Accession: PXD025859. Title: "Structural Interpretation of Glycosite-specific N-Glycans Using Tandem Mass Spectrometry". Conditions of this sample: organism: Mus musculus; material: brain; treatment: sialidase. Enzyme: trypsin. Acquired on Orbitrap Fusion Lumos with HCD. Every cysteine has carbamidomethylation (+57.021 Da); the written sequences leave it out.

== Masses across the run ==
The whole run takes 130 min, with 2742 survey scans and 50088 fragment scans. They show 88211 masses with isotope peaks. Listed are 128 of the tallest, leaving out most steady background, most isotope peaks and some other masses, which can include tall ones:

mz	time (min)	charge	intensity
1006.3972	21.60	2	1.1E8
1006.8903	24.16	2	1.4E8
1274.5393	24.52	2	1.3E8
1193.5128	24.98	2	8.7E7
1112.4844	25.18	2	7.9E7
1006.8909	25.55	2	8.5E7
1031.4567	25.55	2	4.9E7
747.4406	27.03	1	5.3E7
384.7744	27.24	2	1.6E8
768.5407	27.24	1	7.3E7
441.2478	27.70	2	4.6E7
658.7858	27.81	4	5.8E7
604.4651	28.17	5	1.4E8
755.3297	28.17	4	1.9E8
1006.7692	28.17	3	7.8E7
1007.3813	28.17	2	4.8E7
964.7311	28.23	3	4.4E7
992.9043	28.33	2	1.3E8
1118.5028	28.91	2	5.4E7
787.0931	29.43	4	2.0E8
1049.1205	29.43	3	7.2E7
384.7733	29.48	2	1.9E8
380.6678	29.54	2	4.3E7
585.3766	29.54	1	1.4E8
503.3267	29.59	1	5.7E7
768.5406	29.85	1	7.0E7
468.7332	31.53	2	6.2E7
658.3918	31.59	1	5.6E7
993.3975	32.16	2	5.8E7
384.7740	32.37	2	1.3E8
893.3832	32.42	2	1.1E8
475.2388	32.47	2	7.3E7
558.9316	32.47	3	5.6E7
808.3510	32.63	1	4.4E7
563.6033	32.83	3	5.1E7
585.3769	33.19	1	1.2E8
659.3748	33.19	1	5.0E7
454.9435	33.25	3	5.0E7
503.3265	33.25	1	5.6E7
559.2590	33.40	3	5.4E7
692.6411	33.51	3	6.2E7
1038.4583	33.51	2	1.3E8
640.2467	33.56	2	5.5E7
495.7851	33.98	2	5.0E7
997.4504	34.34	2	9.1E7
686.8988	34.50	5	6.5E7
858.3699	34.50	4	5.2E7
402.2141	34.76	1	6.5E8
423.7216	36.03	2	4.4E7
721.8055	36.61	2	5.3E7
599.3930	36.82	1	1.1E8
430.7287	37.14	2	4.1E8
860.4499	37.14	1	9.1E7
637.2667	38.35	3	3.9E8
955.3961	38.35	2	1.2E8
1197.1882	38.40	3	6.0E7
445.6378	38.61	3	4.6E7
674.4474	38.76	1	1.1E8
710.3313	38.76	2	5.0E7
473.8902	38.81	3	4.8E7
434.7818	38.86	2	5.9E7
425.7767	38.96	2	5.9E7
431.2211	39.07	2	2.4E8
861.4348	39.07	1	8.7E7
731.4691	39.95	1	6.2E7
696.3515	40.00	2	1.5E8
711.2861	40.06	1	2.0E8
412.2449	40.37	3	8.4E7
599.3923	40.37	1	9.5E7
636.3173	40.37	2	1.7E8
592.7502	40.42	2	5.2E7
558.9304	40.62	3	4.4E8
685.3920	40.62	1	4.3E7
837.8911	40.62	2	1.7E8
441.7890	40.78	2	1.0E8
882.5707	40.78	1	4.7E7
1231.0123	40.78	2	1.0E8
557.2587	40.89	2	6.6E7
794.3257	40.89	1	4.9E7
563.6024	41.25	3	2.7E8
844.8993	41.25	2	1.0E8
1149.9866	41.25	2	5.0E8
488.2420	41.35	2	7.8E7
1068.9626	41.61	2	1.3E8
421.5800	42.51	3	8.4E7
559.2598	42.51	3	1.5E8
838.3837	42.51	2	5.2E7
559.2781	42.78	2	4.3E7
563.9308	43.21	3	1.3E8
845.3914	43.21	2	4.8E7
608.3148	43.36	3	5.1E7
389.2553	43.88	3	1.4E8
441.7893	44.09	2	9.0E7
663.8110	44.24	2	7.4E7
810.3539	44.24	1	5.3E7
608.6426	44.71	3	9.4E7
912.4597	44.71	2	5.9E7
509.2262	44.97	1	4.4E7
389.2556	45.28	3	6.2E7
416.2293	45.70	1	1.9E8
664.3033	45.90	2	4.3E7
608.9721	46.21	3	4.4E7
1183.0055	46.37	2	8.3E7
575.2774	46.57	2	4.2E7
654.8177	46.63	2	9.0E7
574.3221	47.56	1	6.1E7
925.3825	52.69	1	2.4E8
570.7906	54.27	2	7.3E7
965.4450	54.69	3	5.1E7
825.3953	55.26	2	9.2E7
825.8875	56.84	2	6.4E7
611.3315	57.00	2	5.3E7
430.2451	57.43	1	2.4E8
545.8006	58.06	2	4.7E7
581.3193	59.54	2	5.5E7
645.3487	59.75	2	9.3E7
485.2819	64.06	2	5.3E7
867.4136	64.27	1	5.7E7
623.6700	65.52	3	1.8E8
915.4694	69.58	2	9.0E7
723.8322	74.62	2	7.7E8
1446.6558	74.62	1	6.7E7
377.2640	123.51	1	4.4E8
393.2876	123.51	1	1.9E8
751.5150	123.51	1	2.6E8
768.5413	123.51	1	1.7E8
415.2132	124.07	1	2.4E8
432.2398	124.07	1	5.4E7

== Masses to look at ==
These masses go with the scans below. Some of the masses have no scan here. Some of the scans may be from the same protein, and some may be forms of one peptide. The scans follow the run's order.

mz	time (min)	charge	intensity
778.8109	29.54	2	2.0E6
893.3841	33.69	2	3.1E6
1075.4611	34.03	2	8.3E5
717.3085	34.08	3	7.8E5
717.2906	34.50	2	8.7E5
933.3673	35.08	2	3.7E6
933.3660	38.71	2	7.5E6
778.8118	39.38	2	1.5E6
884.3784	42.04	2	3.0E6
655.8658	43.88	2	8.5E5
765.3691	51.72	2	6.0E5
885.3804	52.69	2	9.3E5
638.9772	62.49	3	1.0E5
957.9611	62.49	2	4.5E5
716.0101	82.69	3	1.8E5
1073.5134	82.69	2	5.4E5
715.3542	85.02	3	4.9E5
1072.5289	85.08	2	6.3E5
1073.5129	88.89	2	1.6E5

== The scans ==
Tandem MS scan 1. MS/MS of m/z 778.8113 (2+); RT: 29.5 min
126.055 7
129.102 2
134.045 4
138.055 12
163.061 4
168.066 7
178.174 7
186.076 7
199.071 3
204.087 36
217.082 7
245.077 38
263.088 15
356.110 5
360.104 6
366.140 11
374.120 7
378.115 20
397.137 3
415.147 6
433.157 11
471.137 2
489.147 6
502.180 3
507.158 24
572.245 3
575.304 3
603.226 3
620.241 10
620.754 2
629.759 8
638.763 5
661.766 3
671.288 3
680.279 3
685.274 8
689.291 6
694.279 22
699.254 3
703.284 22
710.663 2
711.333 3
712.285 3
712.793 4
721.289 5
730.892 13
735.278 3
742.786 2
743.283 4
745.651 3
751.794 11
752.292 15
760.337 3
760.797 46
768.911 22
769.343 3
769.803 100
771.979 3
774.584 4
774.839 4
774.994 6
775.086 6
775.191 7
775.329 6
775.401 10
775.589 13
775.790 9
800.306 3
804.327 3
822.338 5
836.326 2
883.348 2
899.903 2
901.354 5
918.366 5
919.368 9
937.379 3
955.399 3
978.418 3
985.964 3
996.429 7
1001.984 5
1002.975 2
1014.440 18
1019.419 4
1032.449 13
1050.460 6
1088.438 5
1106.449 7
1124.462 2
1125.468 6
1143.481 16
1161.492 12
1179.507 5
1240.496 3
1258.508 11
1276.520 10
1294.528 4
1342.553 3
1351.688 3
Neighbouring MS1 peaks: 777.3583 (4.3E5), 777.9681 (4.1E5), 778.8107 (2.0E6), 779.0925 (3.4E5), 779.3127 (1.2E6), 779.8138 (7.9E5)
Peptide matches:
1. ESSESTNTTIEDED [99%]
Peak labels:
134.045: y1
199.071: b2-H2O
217.082: b2
245.077: y2-H2O
263.088: y2
356.110: EDE-H2O internal
360.104: y3-H2O
374.120: EDE internal
378.115: y3
415.147: b4-H2O
433.157: b4
489.147: y4-H2O
502.180: b5-H2O
507.158: y4
603.226: b6-H2O
620.241: y5
703.284: y6-H2O
721.289: y6
735.278: b7
769.803: precursor-H2O²⁺
804.327: y7-H2O
822.338: y7
836.326: b8
918.366: y8-H2O
919.368: b9-H2O
937.379: b9
1019.419: y9-H2O
1032.449: b10-H2O
1050.460: b10
1106.449: y10-H2O
1124.462: y10
1161.492: b11-H2O
1179.507: b11
1276.520: b12-H2O
1294.528: b12

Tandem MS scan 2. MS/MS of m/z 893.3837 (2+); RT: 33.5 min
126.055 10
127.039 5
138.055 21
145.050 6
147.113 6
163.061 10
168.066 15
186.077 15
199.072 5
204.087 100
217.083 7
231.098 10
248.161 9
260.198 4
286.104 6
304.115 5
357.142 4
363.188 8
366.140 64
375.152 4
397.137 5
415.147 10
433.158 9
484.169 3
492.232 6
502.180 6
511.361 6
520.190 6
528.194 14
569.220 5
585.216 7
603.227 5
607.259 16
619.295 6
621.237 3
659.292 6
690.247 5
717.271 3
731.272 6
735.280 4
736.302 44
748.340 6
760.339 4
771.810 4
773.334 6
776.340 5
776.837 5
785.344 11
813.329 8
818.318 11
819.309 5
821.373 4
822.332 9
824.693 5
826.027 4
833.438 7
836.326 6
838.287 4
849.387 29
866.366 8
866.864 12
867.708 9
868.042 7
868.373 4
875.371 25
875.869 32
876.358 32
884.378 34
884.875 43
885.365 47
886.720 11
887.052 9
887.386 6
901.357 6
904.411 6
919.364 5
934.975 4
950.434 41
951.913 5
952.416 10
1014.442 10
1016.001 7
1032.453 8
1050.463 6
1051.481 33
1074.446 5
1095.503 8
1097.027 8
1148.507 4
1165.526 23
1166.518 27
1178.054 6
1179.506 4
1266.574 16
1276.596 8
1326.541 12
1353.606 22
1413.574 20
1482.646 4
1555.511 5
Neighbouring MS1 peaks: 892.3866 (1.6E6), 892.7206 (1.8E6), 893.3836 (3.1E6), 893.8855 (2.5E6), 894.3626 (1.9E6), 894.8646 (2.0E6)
Relative to scan 1, this peptide measures about 229.14 Da heavier. Recurring here: scan 1's b2, b4, b7, b8, b10 and b11. Shifted by that mass: scan 1's y1 to 363.188 (y3 here), y2 to 492.232 (y4 here), y3 to 607.259 (y5 here), y4 to 736.302 (y6 here), y5 to 849.387 (y7 here).
Peptide matches:
1. ESSESTNTTIEDEDTK [99%]
Peak labels:
147.113: y1
199.072: b2-H2O
217.083: b2
248.161: y2
286.104: b3-H2O
304.115: b3
363.188: y3
415.147: b4-H2O
433.158: b4
492.232: y4
502.180: b5-H2O
520.190: b5
603.227: b6-H2O
607.259: y5
621.237: b6
717.271: b7-H2O
735.280: b7
736.302: y6
776.340: y14-H2O²⁺
776.837: y14-NH3²⁺
785.344: y14²⁺
818.318: b8-H2O
819.309: b8-NH3
836.326: b8
849.387: y7
884.378: precursor-H2O²⁺
884.875: precursor-NH3²⁺
919.364: b9-H2O
950.434: y8
1032.453: b10-H2O
1050.463: b10
1051.481: y9
1148.507: y10-NH3
1165.526: y10
1179.506: b11
1266.574: y11
1353.606: y12
1482.646: y13

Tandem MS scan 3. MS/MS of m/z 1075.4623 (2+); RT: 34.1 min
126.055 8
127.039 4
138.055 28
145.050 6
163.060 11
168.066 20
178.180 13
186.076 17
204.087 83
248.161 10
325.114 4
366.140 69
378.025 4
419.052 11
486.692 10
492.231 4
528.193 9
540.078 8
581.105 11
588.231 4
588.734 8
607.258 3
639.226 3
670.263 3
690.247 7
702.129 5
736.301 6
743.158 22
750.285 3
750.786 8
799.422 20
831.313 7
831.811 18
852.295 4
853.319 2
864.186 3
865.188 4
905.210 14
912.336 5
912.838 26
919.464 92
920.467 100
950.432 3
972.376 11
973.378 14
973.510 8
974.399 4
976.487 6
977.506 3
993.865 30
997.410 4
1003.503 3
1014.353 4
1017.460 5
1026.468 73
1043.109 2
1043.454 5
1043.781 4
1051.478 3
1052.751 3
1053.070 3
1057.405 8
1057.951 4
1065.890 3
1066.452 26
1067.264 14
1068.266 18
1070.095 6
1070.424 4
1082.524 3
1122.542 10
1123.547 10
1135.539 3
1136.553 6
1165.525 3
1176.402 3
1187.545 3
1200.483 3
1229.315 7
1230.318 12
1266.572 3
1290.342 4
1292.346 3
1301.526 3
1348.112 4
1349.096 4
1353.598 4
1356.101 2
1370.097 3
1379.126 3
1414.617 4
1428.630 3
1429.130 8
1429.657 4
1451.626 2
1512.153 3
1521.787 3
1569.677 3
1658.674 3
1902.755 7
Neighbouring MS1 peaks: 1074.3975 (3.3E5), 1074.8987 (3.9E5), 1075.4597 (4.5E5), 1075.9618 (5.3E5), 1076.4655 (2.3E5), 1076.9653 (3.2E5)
Relative to scan 2, this peptide measures about 364.16 Da heavier. Recurring here: scan 2's y4, y5, y6, y8, y9, y10, y11 and y12. Moved by the same mass: scan 2's b8 to 1200.483 (b11 here), b10 to 1414.617 (b13 here).
Peptide matches:
1. GVKES(ph)SESTNTTIEDEDTK [85%]
Peak labels:
248.161: y2
492.231: y4
607.258: y5
736.301: y6
950.432: y8
997.410: y17²⁺
1026.468: precursor-H3PO4²⁺
1051.478: y9
1066.452: precursor-H2O²⁺
1165.525: y10
1200.483: b11
1266.572: y11
1301.526: b12
1353.598: y12
1414.617: b13
1569.677: y14
1658.674: b15
1902.755: b17

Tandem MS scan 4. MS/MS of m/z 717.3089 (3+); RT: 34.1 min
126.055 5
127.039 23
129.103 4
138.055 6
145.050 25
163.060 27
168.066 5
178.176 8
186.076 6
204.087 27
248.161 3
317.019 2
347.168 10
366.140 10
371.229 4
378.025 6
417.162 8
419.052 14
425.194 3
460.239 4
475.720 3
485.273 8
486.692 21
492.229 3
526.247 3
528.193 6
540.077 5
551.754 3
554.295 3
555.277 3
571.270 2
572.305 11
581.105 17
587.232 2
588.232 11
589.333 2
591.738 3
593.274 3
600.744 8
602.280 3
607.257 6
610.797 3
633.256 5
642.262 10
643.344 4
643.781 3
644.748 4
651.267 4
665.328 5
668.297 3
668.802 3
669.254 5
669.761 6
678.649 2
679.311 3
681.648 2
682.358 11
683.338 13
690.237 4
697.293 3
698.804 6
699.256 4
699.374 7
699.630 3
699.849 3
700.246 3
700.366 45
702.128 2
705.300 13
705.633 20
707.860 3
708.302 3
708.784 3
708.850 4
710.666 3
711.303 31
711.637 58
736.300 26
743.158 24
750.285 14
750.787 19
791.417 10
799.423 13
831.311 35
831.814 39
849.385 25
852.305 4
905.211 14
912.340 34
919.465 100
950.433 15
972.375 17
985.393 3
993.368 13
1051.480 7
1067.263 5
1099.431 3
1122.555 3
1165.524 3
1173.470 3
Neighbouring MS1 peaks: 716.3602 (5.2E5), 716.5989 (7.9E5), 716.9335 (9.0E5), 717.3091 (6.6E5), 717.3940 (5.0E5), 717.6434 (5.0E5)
Peptide matches:
1. GVKESSES(ph)TNTTIEDEDTK [45%]
2. GVKESS(ph)ESTNTTIEDEDTK [20%]
3. GVKES(ph)SESTNTTIEDEDTK [15%]
4. GVKESSEST(ph)NTTIEDEDTK [10%]
These differ only in where the modification sits.
Peak labels under the best match:
129.103: a2
248.161: y2
425.194: y7²⁺
475.720: y8²⁺
492.229: y4
526.247: y9²⁺
551.754: b11-H3PO4²⁺
571.270: b6-NH3
591.738: b11-H2O²⁺
600.744: b11²⁺
602.280: b12-H3PO4²⁺
607.257: y5
642.262: b12-H2O²⁺
651.267: b12²⁺
668.297: y12-H3PO4²⁺
668.802: y12-H3PO4²⁺ 13C
698.804: b13-H2O²⁺
711.303: precursor-H2O³⁺
711.637: precursor-NH3³⁺
736.300: y6
849.385: y7
950.433: y8
985.393: b9
1051.480: y9
1099.431: b10
1165.524: y10

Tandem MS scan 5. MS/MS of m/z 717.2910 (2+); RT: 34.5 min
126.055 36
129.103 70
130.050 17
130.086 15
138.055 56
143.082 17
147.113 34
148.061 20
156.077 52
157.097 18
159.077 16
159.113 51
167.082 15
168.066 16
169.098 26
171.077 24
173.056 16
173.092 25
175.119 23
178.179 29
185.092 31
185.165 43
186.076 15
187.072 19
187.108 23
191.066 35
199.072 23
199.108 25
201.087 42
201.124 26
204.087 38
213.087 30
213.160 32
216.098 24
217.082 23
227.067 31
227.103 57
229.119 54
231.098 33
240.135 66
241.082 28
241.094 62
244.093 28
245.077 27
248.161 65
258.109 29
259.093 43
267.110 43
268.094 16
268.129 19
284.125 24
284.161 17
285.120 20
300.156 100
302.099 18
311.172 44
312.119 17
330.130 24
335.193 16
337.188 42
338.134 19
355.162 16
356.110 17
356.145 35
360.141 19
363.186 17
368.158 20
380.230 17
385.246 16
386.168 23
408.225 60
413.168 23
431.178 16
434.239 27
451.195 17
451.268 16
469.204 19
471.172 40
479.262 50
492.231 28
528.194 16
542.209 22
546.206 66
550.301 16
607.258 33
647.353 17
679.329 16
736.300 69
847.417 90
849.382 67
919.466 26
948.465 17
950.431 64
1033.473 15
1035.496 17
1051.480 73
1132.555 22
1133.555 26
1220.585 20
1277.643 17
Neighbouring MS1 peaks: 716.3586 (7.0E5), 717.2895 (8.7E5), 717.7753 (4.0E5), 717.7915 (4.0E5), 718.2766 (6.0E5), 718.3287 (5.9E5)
Compared with scan 3, this peptide measures about 716.34 Da lighter. The peaks in common include that scan's y2, y4, y5, y6, y8 and y9.
Peptide matches:
1. S(ph)TNTTIEDEDTK [60%]
2. ST(ph)NTTIEDEDTK [40%]
These differ only in where the modification sits.
Peak labels under the best match:
129.103: y1-H2O
130.086: y1-NH3
147.113: y1
171.077: b2-H3PO4
248.161: y2
285.120: b3-H3PO4
360.141: y6-NH3²⁺
363.186: y3
386.168: b4-H3PO4
492.231: y4
607.258: y5
736.300: y6
849.382: y7
950.431: y8
1033.473: y9-H2O
1051.480: y9

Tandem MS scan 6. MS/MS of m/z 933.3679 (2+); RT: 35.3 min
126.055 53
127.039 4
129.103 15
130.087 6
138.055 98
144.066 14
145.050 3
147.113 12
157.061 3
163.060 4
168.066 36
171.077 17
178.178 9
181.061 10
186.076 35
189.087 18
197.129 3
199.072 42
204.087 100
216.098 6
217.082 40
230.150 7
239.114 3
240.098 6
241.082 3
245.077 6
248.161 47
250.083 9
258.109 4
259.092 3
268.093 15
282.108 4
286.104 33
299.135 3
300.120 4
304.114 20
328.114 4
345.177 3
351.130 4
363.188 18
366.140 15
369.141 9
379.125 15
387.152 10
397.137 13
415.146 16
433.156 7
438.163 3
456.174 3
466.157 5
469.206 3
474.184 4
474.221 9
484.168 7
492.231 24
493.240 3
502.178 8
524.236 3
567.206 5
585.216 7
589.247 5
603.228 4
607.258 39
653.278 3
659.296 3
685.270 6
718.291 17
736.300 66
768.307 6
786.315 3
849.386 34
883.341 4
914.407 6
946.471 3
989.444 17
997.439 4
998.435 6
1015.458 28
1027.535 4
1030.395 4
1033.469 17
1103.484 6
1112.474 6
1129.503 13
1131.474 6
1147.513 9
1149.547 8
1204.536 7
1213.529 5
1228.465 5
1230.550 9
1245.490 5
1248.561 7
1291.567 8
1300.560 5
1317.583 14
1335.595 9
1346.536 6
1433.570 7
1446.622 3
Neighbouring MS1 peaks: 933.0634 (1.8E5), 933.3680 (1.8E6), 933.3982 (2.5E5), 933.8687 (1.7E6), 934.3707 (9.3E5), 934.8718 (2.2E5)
Compared with scan 2, this peptide measures about 79.97 Da heavier. Recurring here: scan 2's b4, y1, y2, y3, y4, y5, y6 and y7. Moved by the same mass: scan 2's y8 to 1030.395, y10 to 1245.490, y11 to 1346.536, y12 to 1433.570.
Peptide matches:
1. ESSESTNTT(ph)IEDEDTK [60%]
2. ESSESTNT(ph)TIEDEDTK [40%]
These differ only in where the modification sits.
Peak labels under the best match:
129.103: y1-H2O
130.087: y1-NH3
147.113: y1
189.087: a2
199.072: b2-H2O
216.098: TN internal
217.082: b2
230.150: y2-H2O
245.077: ED internal
248.161: y2
286.104: b3-H2O
304.114: b3
345.177: y3-H2O
363.188: y3
415.146: b4-H2O
433.156: b4
474.221: y4-H2O
492.231: y4
502.178: b5-H2O
589.247: y5-H2O
603.228: b6-H2O
607.258: y5
718.291: y6-H2O
736.300: y6
849.386: y7
1030.395: y8
1033.469: y9-H3PO4
1147.513: y10-H3PO4
1228.465: y10-NH3
1245.490: y10
1248.561: y11-H3PO4
1335.595: y12-H3PO4
1346.536: y11
1433.570: y12

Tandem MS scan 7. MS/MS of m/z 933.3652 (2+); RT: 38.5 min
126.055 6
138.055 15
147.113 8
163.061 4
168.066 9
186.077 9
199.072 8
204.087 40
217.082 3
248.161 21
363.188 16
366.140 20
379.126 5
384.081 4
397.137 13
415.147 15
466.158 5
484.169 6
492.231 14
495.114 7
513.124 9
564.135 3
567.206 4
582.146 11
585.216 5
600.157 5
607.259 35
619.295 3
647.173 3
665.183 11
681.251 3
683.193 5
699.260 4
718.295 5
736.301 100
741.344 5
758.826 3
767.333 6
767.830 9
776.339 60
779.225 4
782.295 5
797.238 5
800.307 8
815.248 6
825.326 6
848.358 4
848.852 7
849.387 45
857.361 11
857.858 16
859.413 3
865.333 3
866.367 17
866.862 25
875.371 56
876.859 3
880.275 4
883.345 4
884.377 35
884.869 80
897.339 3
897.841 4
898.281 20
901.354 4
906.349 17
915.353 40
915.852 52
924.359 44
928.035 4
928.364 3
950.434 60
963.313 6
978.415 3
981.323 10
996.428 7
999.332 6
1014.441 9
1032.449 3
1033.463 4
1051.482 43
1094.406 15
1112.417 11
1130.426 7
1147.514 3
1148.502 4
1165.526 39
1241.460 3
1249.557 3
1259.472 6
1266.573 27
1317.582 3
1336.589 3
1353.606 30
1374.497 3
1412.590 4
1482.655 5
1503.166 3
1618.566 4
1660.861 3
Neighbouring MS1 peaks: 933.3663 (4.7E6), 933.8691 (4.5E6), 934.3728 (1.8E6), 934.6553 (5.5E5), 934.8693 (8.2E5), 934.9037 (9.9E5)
Compared with scan 2, this peptide measures about 79.96 Da heavier. Recurring here: that scan's y6, y7, y8, y9, y10, y11, y12 and y13. Moved by the same mass: scan 2's b3 to 384.081, b4 to 513.124, b5 to 600.157, b7 to 815.248, b10 to 1130.426.
Peptide matches:
1. ESS(ph)ESTNTTIEDEDTK [98%]
Peak labels:
147.113: y1
199.072: b2-H2O
217.082: b2
248.161: y2
363.188: y3
384.081: b3
415.147: b4-H3PO4
492.231: y4
495.114: b4-H2O
513.124: b4
582.146: b5-H2O
600.157: b5
607.259: y5
683.193: b6-H2O
718.295: y6-H2O
736.301: y6
776.339: y14-H3PO4²⁺
797.238: b7-H2O
815.248: b7
825.326: y14²⁺
849.387: y7
884.377: precursor-H3PO4²⁺
898.281: b8-H2O
924.359: precursor-H2O²⁺
950.434: y8
999.332: b9-H2O
1032.449: b10-H3PO4
1033.463: y9-H2O
1051.482: y9
1112.417: b10-H2O
1130.426: b10
1147.514: y10-H2O
1148.502: y10-NH3
1165.526: y10
1241.460: b11-H2O
1249.557: y11-NH3
1259.472: b11
1266.573: y11
1336.589: y12-NH3
1353.606: y12
1374.497: b12
1482.655: y13
1618.566: b14

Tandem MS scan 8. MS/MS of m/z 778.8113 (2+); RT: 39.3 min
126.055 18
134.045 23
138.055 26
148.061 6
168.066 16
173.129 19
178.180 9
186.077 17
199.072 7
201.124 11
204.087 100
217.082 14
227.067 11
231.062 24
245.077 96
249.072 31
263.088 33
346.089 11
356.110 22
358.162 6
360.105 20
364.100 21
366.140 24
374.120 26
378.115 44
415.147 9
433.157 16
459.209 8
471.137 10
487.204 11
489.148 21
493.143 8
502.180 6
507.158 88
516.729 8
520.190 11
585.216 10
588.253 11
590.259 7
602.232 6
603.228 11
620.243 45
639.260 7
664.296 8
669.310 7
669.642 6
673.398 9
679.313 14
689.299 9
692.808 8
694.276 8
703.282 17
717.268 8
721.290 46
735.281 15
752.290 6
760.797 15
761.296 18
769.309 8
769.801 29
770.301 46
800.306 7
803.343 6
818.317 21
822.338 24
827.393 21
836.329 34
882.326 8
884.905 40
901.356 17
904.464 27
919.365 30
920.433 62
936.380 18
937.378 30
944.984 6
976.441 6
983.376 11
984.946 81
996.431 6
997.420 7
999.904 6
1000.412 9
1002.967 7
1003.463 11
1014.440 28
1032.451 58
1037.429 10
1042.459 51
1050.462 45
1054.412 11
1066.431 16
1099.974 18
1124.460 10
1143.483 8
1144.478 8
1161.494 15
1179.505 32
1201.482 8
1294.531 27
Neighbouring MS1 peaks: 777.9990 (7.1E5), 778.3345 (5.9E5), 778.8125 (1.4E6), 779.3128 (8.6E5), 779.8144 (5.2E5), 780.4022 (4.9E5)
The same precursor as scan 1, but 10 min later. Recurring here: scan 1's y1, y2, y3, y4, y5, y6, y7 and y10.
Peptide matches:
1. ESSESTNTTIEDED [99%]
Peak labels:
134.045: y1
199.072: b2-H2O
217.082: b2
245.077: y2-H2O
263.088: y2
356.110: EDE-H2O internal
358.162: IED internal
360.105: y3-H2O
374.120: EDE internal
378.115: y3
415.147: b4-H2O
433.157: b4
459.209: TIED internal
487.204: IEDE internal
489.148: y4-H2O
502.180: b5-H2O
507.158: y4
520.190: b5
602.232: y5-H2O
603.228: b6-H2O
620.243: y5
703.282: y6-H2O
717.268: b7-H2O
721.290: y6
735.281: b7
769.801: precursor-H2O²⁺
770.301: precursor-NH3²⁺
818.317: b8-H2O
822.338: y7
836.329: b8
919.365: b9-H2O
936.380: y8
937.378: b9
1032.451: b10-H2O
1037.429: y9
1050.462: b10
1124.460: y10
1161.494: b11-H2O
1179.505: b11
1294.531: b12

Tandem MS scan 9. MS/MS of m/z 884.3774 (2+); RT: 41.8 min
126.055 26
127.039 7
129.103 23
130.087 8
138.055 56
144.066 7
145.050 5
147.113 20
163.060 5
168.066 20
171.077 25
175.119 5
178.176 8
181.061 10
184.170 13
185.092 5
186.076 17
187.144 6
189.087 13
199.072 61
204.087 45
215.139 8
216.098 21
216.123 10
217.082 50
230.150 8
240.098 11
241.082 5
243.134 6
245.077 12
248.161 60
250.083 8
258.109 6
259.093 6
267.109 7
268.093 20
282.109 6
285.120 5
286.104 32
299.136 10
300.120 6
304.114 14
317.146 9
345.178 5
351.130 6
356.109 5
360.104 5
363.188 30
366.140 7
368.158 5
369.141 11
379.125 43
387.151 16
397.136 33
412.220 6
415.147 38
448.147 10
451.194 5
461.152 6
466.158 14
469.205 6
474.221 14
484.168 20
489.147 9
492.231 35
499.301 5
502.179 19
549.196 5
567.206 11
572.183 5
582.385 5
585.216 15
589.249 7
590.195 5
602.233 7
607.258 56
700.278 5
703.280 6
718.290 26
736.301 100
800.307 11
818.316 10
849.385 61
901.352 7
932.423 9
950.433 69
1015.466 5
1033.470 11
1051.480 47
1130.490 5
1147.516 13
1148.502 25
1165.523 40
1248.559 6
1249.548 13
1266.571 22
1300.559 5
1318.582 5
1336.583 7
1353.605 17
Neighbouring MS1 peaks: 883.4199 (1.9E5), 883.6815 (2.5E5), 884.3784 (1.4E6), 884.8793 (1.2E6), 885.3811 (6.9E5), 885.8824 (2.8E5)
Peptide matches: unidentified

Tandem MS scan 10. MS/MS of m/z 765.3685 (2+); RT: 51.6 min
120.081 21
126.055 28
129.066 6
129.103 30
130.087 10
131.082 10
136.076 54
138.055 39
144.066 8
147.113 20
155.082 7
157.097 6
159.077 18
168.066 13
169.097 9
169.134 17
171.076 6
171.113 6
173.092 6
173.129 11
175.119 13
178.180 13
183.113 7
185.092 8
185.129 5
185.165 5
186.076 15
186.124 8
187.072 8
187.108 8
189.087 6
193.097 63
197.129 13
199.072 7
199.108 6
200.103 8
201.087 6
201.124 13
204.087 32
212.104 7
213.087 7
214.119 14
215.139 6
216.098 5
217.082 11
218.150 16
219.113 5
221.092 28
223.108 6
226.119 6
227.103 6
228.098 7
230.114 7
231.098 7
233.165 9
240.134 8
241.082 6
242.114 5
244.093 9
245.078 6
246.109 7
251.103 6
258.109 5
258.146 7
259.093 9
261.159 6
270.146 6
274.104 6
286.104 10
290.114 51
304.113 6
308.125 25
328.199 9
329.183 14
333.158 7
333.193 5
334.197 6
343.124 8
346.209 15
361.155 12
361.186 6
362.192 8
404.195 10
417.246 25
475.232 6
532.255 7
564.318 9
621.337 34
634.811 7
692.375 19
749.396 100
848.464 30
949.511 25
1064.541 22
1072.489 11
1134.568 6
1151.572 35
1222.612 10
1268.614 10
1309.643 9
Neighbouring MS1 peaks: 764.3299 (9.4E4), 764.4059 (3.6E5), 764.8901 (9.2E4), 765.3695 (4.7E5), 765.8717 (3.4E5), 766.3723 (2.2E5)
Peptide matches:
1. GYSASDTVGAGFAQAK [99%]
Peak labels:
120.081: imm F
129.066: GA internal
129.103: y1-H2O
130.087: y1-NH3
131.082: SA-CO internal
136.076: imm Y
147.113: y1
157.097: VG internal
159.077: SA internal
189.087: DT-CO internal
193.097: a2
199.072: DT-H2O internal
200.103: AQ internal
201.124: y2-NH3
217.082: DT internal
218.150: y2
219.113: FA internal
221.092: b2
223.108: YS-CO internal
228.098: SAS-H2O internal
240.134: TVG-H2O internal
246.109: SAS internal
251.103: YS internal
258.146: TVG internal
274.104: ASD internal
286.104: SDT-H2O internal
290.114: b3-H2O
304.113: SDT internal
308.125: b3
328.199: y3-H2O
329.183: y3-NH3
333.158: GAGF internal
346.209: y3
361.155: b4-H2O
404.195: GFAQ internal
417.246: y4
564.318: y5
621.337: y6
692.375: y7
749.396: y8
848.464: y9
949.511: y10
1064.541: y11
1151.572: y12
1222.612: y13
1309.643: y14

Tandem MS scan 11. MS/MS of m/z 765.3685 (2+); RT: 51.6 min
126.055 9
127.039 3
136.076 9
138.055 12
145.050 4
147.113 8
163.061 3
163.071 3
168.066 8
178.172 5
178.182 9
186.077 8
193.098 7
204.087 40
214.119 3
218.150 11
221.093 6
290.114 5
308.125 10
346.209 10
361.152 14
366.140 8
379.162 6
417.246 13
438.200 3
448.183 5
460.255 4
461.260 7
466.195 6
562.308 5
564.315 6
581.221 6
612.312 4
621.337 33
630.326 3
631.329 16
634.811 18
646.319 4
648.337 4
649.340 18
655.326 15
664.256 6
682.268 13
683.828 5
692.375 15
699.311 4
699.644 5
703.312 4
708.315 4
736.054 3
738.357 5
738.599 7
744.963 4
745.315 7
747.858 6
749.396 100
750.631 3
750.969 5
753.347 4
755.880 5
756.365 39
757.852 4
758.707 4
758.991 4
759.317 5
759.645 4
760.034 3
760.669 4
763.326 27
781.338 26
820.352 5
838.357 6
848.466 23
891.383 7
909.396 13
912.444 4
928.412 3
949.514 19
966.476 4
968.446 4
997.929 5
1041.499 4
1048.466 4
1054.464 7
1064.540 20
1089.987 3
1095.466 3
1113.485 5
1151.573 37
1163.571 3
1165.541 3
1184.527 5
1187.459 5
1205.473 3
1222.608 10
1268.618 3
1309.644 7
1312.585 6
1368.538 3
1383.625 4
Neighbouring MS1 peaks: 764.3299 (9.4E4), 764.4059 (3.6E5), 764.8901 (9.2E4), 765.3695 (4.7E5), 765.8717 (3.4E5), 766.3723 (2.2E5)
The same precursor as scan 10 and at about the same time. The peaks in common include scan 10's y7, y8, y9, y10, y11, y12, y13 and y14.
Peptide matches:
1. GYSASDTVGAGFAQAK [99%]
Peak labels:
136.076: imm Y
147.113: y1
193.098: a2
218.150: y2
221.093: b2
290.114: b3-H2O
308.125: b3
346.209: y3
361.152: b4-H2O
379.162: b4
417.246: y4
438.200: a5
448.183: b5-H2O
466.195: b5
564.315: y5
581.221: b6
621.337: y6
646.319: y14-H2O²⁺
655.326: y14²⁺
664.256: b7-H2O
682.268: b7
692.375: y7
749.396: y8
753.347: a8
756.365: precursor-H2O²⁺
763.326: b8-H2O
781.338: b8
820.352: b9-H2O
838.357: b9
848.466: y9
891.383: b10-H2O
909.396: b10
949.514: y10
1064.540: y11
1113.485: b12
1151.573: y12
1184.527: b13
1222.608: y13
1309.644: y14
1312.585: b14
1383.625: b15

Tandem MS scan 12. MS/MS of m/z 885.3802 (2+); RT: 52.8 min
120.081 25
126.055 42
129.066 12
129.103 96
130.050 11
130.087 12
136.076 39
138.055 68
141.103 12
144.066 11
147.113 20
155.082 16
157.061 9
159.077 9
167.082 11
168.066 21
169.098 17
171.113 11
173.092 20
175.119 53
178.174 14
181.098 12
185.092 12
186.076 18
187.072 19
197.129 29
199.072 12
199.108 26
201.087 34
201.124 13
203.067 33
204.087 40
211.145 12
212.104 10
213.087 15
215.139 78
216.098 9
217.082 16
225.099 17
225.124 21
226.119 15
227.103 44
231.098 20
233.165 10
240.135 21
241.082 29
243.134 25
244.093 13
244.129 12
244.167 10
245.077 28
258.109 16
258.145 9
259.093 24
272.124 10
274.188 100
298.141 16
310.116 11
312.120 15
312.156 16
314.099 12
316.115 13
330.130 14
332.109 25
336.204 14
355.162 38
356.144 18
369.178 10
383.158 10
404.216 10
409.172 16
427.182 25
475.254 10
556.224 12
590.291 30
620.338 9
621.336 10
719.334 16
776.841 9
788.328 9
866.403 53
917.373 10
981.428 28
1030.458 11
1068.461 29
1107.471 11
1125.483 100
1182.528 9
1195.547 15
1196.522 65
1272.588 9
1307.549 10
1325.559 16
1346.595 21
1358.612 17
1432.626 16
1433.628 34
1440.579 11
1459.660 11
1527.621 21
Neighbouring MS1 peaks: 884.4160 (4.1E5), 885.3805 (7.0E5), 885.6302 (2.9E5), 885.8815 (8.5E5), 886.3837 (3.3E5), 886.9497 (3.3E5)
Peptide matches:
1. ELSDQ(deam)AGSDFENSDVR [99%]
Peak labels:
120.081: imm F
175.119: y1
215.139: a2
216.098: AGS internal
225.124: b2-H2O
243.134: b2
258.109: Q(deam)AG internal
274.188: y2
312.156: b3-H2O
314.099: SDQ(deam)-H2O internal
316.115: DQ(deam)A internal
332.109: SDQ(deam) internal
427.182: b4-H2O
556.224: b5-H2O
590.291: y5
719.334: y6
866.403: y7
981.428: y8
1068.461: y9
1107.471: y10-H2O
1125.483: y10
1196.522: y11
1307.549: y12-H2O
1325.559: y12
1440.579: y13
1527.621: y14

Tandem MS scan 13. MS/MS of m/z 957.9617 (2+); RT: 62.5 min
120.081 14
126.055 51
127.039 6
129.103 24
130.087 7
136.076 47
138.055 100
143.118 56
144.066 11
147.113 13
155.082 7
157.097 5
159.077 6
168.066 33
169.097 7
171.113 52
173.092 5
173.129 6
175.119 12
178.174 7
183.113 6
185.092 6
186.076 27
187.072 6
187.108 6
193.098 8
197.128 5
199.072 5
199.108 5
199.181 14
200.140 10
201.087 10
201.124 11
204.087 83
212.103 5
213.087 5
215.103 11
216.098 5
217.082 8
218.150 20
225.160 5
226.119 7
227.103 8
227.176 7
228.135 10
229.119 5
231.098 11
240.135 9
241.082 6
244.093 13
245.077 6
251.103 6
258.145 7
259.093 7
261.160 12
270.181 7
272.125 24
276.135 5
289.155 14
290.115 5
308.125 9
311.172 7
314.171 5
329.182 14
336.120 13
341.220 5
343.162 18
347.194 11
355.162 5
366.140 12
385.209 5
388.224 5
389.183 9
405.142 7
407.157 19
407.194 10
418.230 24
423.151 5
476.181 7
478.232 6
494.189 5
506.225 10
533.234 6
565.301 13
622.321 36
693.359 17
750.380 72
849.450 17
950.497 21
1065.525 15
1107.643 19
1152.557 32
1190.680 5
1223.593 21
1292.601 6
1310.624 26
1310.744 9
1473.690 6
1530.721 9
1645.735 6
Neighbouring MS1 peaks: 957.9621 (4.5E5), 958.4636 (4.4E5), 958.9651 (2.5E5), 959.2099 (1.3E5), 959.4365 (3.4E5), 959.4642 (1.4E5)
Peptide matches:
1. AVVN(deam)GYSASDTVGAGFAQ(deam)AK [99%]
Peak labels:
120.081: imm F
129.103: y1-H2O
130.087: y1-NH3
136.076: imm Y
143.118: a2
147.113: y1
171.113: b2
200.140: y2-H2O
201.124: y2-NH3
218.150: y2
228.135: VGA internal
240.135: TVG-H2O internal
258.145: TVG internal
270.181: b3
272.125: VN(deam)G internal
276.135: AGF internal
290.115: GYS-H2O internal
308.125: GYS internal
314.171: VVN(deam) internal
329.182: y3-H2O
336.120: N(deam)GY internal
347.194: y3
385.209: b4
418.230: y4
423.151: N(deam)GYS internal
565.301: y5
622.321: y6
693.359: y7
750.380: y8
849.450: y9
950.497: y10
1065.525: y11
1152.557: y12
1223.593: y13
1310.624: y14
1473.690: y15
1530.721: y16
1645.735: y17

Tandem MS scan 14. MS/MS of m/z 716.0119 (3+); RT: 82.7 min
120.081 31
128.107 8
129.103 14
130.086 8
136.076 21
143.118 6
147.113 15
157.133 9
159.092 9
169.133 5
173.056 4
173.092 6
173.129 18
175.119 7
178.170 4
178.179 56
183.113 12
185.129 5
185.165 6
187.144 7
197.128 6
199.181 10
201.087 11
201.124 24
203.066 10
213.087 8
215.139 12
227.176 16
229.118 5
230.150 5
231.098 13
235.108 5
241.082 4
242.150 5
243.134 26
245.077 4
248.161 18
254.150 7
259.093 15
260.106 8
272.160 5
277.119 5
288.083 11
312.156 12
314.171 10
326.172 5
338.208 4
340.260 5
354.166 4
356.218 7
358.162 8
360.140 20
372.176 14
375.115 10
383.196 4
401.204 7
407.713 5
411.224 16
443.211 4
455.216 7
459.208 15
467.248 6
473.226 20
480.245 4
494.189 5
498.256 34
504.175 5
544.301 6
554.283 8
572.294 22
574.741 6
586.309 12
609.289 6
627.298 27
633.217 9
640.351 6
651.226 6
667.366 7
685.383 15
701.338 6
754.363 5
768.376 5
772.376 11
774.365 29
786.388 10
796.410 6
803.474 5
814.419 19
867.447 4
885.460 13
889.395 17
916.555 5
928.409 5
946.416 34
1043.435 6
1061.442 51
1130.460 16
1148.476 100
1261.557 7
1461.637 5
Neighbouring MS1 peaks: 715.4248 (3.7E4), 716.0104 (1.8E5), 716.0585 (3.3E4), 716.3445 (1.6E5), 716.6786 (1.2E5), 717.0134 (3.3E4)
Peptide matches:
1. VTEQ(deam)LIEAISN(deam)GDFESYTK [99%]
Peak labels:
120.081: imm F
129.103: y1-H2O
130.086: y1-NH3
136.076: imm Y
147.113: y1
157.133: AI-CO internal
173.056: N(deam)G internal
173.092: EA-CO internal
173.129: a2
183.113: b2-H2O
185.129: AI internal
199.181: LI-CO internal
201.087: EA internal
201.124: b2
203.066: SN(deam) internal
213.087: TE-H2O internal
215.139: Q(deam)L-CO internal
227.176: LI internal
230.150: y2-H2O
231.098: TE internal
241.082: EQ(deam)-H2O internal
243.134: Q(deam)L internal
248.161: y2
254.150: AIS-H2O internal
259.093: EQ(deam) internal
272.160: AIS internal
277.119: FE internal
288.083: N(deam)GD internal
312.156: b3-H2O
314.171: IEA internal
354.166: EQ(deam)L-H2O internal
356.218: Q(deam)LI internal
360.140: TEQ(deam) internal
372.176: EQ(deam)L internal
375.115: SN(deam)GD internal
401.204: EAIS internal
411.224: y3
459.208: b4
473.226: TEQ(deam)L internal
480.245: y4-H2O
498.256: y4
544.301: a5
554.283: b5-H2O
572.294: b5
574.741: y10²⁺
609.289: y5-H2O
627.298: y5
667.366: b6-H2O
685.383: b6
774.365: y6
796.410: b7-H2O
814.419: b7
867.447: b8-H2O
885.460: b8
889.395: y7
928.409: y8-H2O
946.416: y8
1043.435: y9-H2O
1061.442: y9
1130.460: y10-H2O
1148.476: y10
1261.557: y11
1461.637: y13

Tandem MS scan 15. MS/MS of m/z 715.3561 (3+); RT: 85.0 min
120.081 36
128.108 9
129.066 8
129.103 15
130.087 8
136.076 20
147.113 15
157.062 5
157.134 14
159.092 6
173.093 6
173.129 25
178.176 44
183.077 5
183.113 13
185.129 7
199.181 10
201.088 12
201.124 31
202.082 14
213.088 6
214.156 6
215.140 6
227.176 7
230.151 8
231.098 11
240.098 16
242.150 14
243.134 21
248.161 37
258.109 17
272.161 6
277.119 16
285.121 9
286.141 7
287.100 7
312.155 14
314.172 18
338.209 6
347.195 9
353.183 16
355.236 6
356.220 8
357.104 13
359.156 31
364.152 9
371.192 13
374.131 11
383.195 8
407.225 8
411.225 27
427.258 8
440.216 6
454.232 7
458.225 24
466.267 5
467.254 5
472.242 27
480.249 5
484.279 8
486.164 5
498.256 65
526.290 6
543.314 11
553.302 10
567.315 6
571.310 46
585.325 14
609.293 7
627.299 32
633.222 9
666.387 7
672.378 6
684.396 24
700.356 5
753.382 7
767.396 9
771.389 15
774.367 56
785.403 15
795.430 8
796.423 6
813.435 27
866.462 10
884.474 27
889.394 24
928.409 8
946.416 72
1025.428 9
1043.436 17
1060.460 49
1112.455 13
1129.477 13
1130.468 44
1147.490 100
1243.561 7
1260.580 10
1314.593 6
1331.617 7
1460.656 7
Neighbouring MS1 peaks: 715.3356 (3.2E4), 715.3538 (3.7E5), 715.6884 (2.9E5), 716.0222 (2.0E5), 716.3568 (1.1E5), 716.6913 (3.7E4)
Compared with scan 14, this peptide measures about 1.97 Da lighter. Recurring here: that scan's y1, y2, y3, y4, y5, y6, y7 and y8.
Peptide matches:
1. VTEQLIEAISNGDFESYTK [99%]
Peak labels:
120.081: imm F
129.103: y1-H2O
130.087: y1-NH3
136.076: imm Y
147.113: y1
157.134: AI-CO internal
173.093: EA-CO internal
173.129: a2
183.077: EA-H2O internal
183.113: b2-H2O
185.129: AI internal
199.181: LI-CO internal
201.088: EA internal
201.124: b2
202.082: SN internal
213.088: TE-H2O internal
214.156: QL-CO internal
215.140: IE-CO internal
227.176: LI internal
230.151: y2-H2O
231.098: TE internal
240.098: EQ-H2O internal
242.150: QL internal
243.134: IE internal
248.161: y2
258.109: EQ internal
272.161: AIS internal
277.119: FE internal
287.100: NGD internal
312.155: b3-H2O
314.172: IEA internal
338.209: LIE-H2O internal
353.183: EQL-H2O internal
355.236: QLI internal
356.220: LIE internal
359.156: TEQ internal
364.152: FES internal
371.192: EQL internal
374.131: SNGD internal
411.225: y3
427.258: LIEA internal
440.216: b4-H2O
458.225: b4
472.242: TEQL internal
480.249: y4-H2O
484.279: EQLI internal
498.256: y4
543.314: a5
553.302: b5-H2O
571.310: b5
609.293: y5-H2O
627.299: y5
666.387: b6-H2O
684.396: b6
774.367: y6
795.430: b7-H2O
813.435: b7
866.462: b8-H2O
884.474: b8
889.394: y7
928.409: y8-H2O
946.416: y8
1043.436: y9-NH3
1060.460: y9
1129.477: y10-H2O
1130.468: y10-NH3
1147.490: y10
1260.580: y11
1314.593: y12-NH3
1331.617: y12
1460.656: y13

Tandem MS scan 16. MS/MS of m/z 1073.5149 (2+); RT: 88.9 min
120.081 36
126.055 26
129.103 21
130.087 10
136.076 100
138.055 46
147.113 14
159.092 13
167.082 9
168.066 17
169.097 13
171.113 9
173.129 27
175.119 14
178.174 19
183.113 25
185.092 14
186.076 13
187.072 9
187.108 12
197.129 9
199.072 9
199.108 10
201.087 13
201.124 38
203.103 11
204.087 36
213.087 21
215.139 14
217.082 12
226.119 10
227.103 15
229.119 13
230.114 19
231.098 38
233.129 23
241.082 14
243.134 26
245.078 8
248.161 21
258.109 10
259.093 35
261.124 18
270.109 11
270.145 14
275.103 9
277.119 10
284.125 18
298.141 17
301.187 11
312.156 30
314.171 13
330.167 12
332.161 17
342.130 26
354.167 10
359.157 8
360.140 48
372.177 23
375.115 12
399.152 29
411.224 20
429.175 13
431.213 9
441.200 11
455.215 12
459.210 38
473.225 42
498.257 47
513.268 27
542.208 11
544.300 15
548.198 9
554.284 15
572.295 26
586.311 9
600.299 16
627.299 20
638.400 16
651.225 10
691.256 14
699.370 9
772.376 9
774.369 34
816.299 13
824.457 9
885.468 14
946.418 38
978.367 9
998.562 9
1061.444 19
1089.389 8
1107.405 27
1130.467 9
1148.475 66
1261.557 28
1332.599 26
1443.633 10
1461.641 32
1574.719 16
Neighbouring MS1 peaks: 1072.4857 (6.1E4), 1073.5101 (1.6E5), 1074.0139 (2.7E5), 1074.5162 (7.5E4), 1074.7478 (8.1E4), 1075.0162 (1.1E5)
The same neutral mass as scan 14, at another charge, but 6 min later. Recurring here: that scan's y4, y5, y6, y8, y9, y10, y11 and y13.
Peptide matches:
1. VTEQ(deam)LIEAISN(deam)GDFESYTK [99%]
Peak labels:
120.081: imm F
129.103: y1-H2O
130.087: y1-NH3
136.076: imm Y
147.113: y1
173.129: a2
183.113: b2-H2O
201.124: b2
248.161: y2
312.156: b3-H2O
314.171: IEA internal
330.167: b3
342.130: TEQ(deam)-H2O internal
354.167: EQ(deam)L-H2O internal
360.140: TEQ(deam) internal
372.177: EQ(deam)L internal
375.115: SN(deam)GD internal
411.224: y3
431.213: a4
441.200: b4-H2O
459.210: b4
473.225: TEQ(deam)L internal
498.257: y4
544.300: a5
554.284: b5-H2O
572.295: b5
627.299: y5
774.369: y6
946.418: y8
1061.444: y9
1130.467: y10-H2O
1148.475: y10
1261.557: y11
1332.599: y12
1443.633: y13-H2O
1461.641: y13
1574.719: y14

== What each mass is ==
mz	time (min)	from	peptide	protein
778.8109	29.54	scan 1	ESSESTNTTIEDED	Camk2a
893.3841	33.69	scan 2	ESSESTNTTIEDEDTK	Camk2a
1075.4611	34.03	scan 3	GVKES(ph)SESTNTTIEDEDTK	Camk2a
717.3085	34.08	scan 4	GVKESSES(ph)TNTTIEDEDTK (site uncertain)	Camk2a
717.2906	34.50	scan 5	S(ph)TNTTIEDEDTK (site uncertain)	Camk2a
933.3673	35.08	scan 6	ESSESTNTT(ph)IEDEDTK (site uncertain)	Camk2a
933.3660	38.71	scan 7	ESS(ph)ESTNTTIEDEDTK	Camk2a
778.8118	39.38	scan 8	ESSESTNTTIEDED	Camk2a
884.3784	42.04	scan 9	unlabelled	-
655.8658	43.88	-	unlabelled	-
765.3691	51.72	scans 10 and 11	GYSASDTVGAGFAQAK	Hspa12a
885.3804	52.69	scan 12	ELSDQ(deam)AGSDFENSDVR	Hspa12a
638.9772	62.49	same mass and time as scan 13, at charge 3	AVVN(deam)GYSASDTVGAGFAQ(deam)AK	Hspa12a
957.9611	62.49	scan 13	AVVN(deam)GYSASDTVGAGFAQ(deam)AK	Hspa12a
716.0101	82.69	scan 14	VTEQ(deam)LIEAISN(deam)GDFESYTK	Camk2a
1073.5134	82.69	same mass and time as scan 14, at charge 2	VTEQ(deam)LIEAISN(deam)GDFESYTK	Camk2a
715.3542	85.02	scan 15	VTEQLIEAISNGDFESYTK	Camk2a
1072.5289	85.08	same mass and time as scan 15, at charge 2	VTEQLIEAISNGDFESYTK	Camk2a
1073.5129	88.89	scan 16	VTEQ(deam)LIEAISN(deam)GDFESYTK	Camk2a

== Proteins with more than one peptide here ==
- Scans 1, 2, 3, 4, 5, 6, 7, 8, 14, 15 and 16: 5 peptides of Calcium/calmodulin-dependent protein kinase type II subunit alpha (Camk2a, P11798). These scans cover residues 326-344 and 353-371 of its 478 residues.
- Scans 10, 11, 12 and 13: 3 peptides of Heat shock 70 kDa protein 12A (Hspa12a, Q8K0U4). These scans cover residues 183-198 and 261-280 of its 675 residues.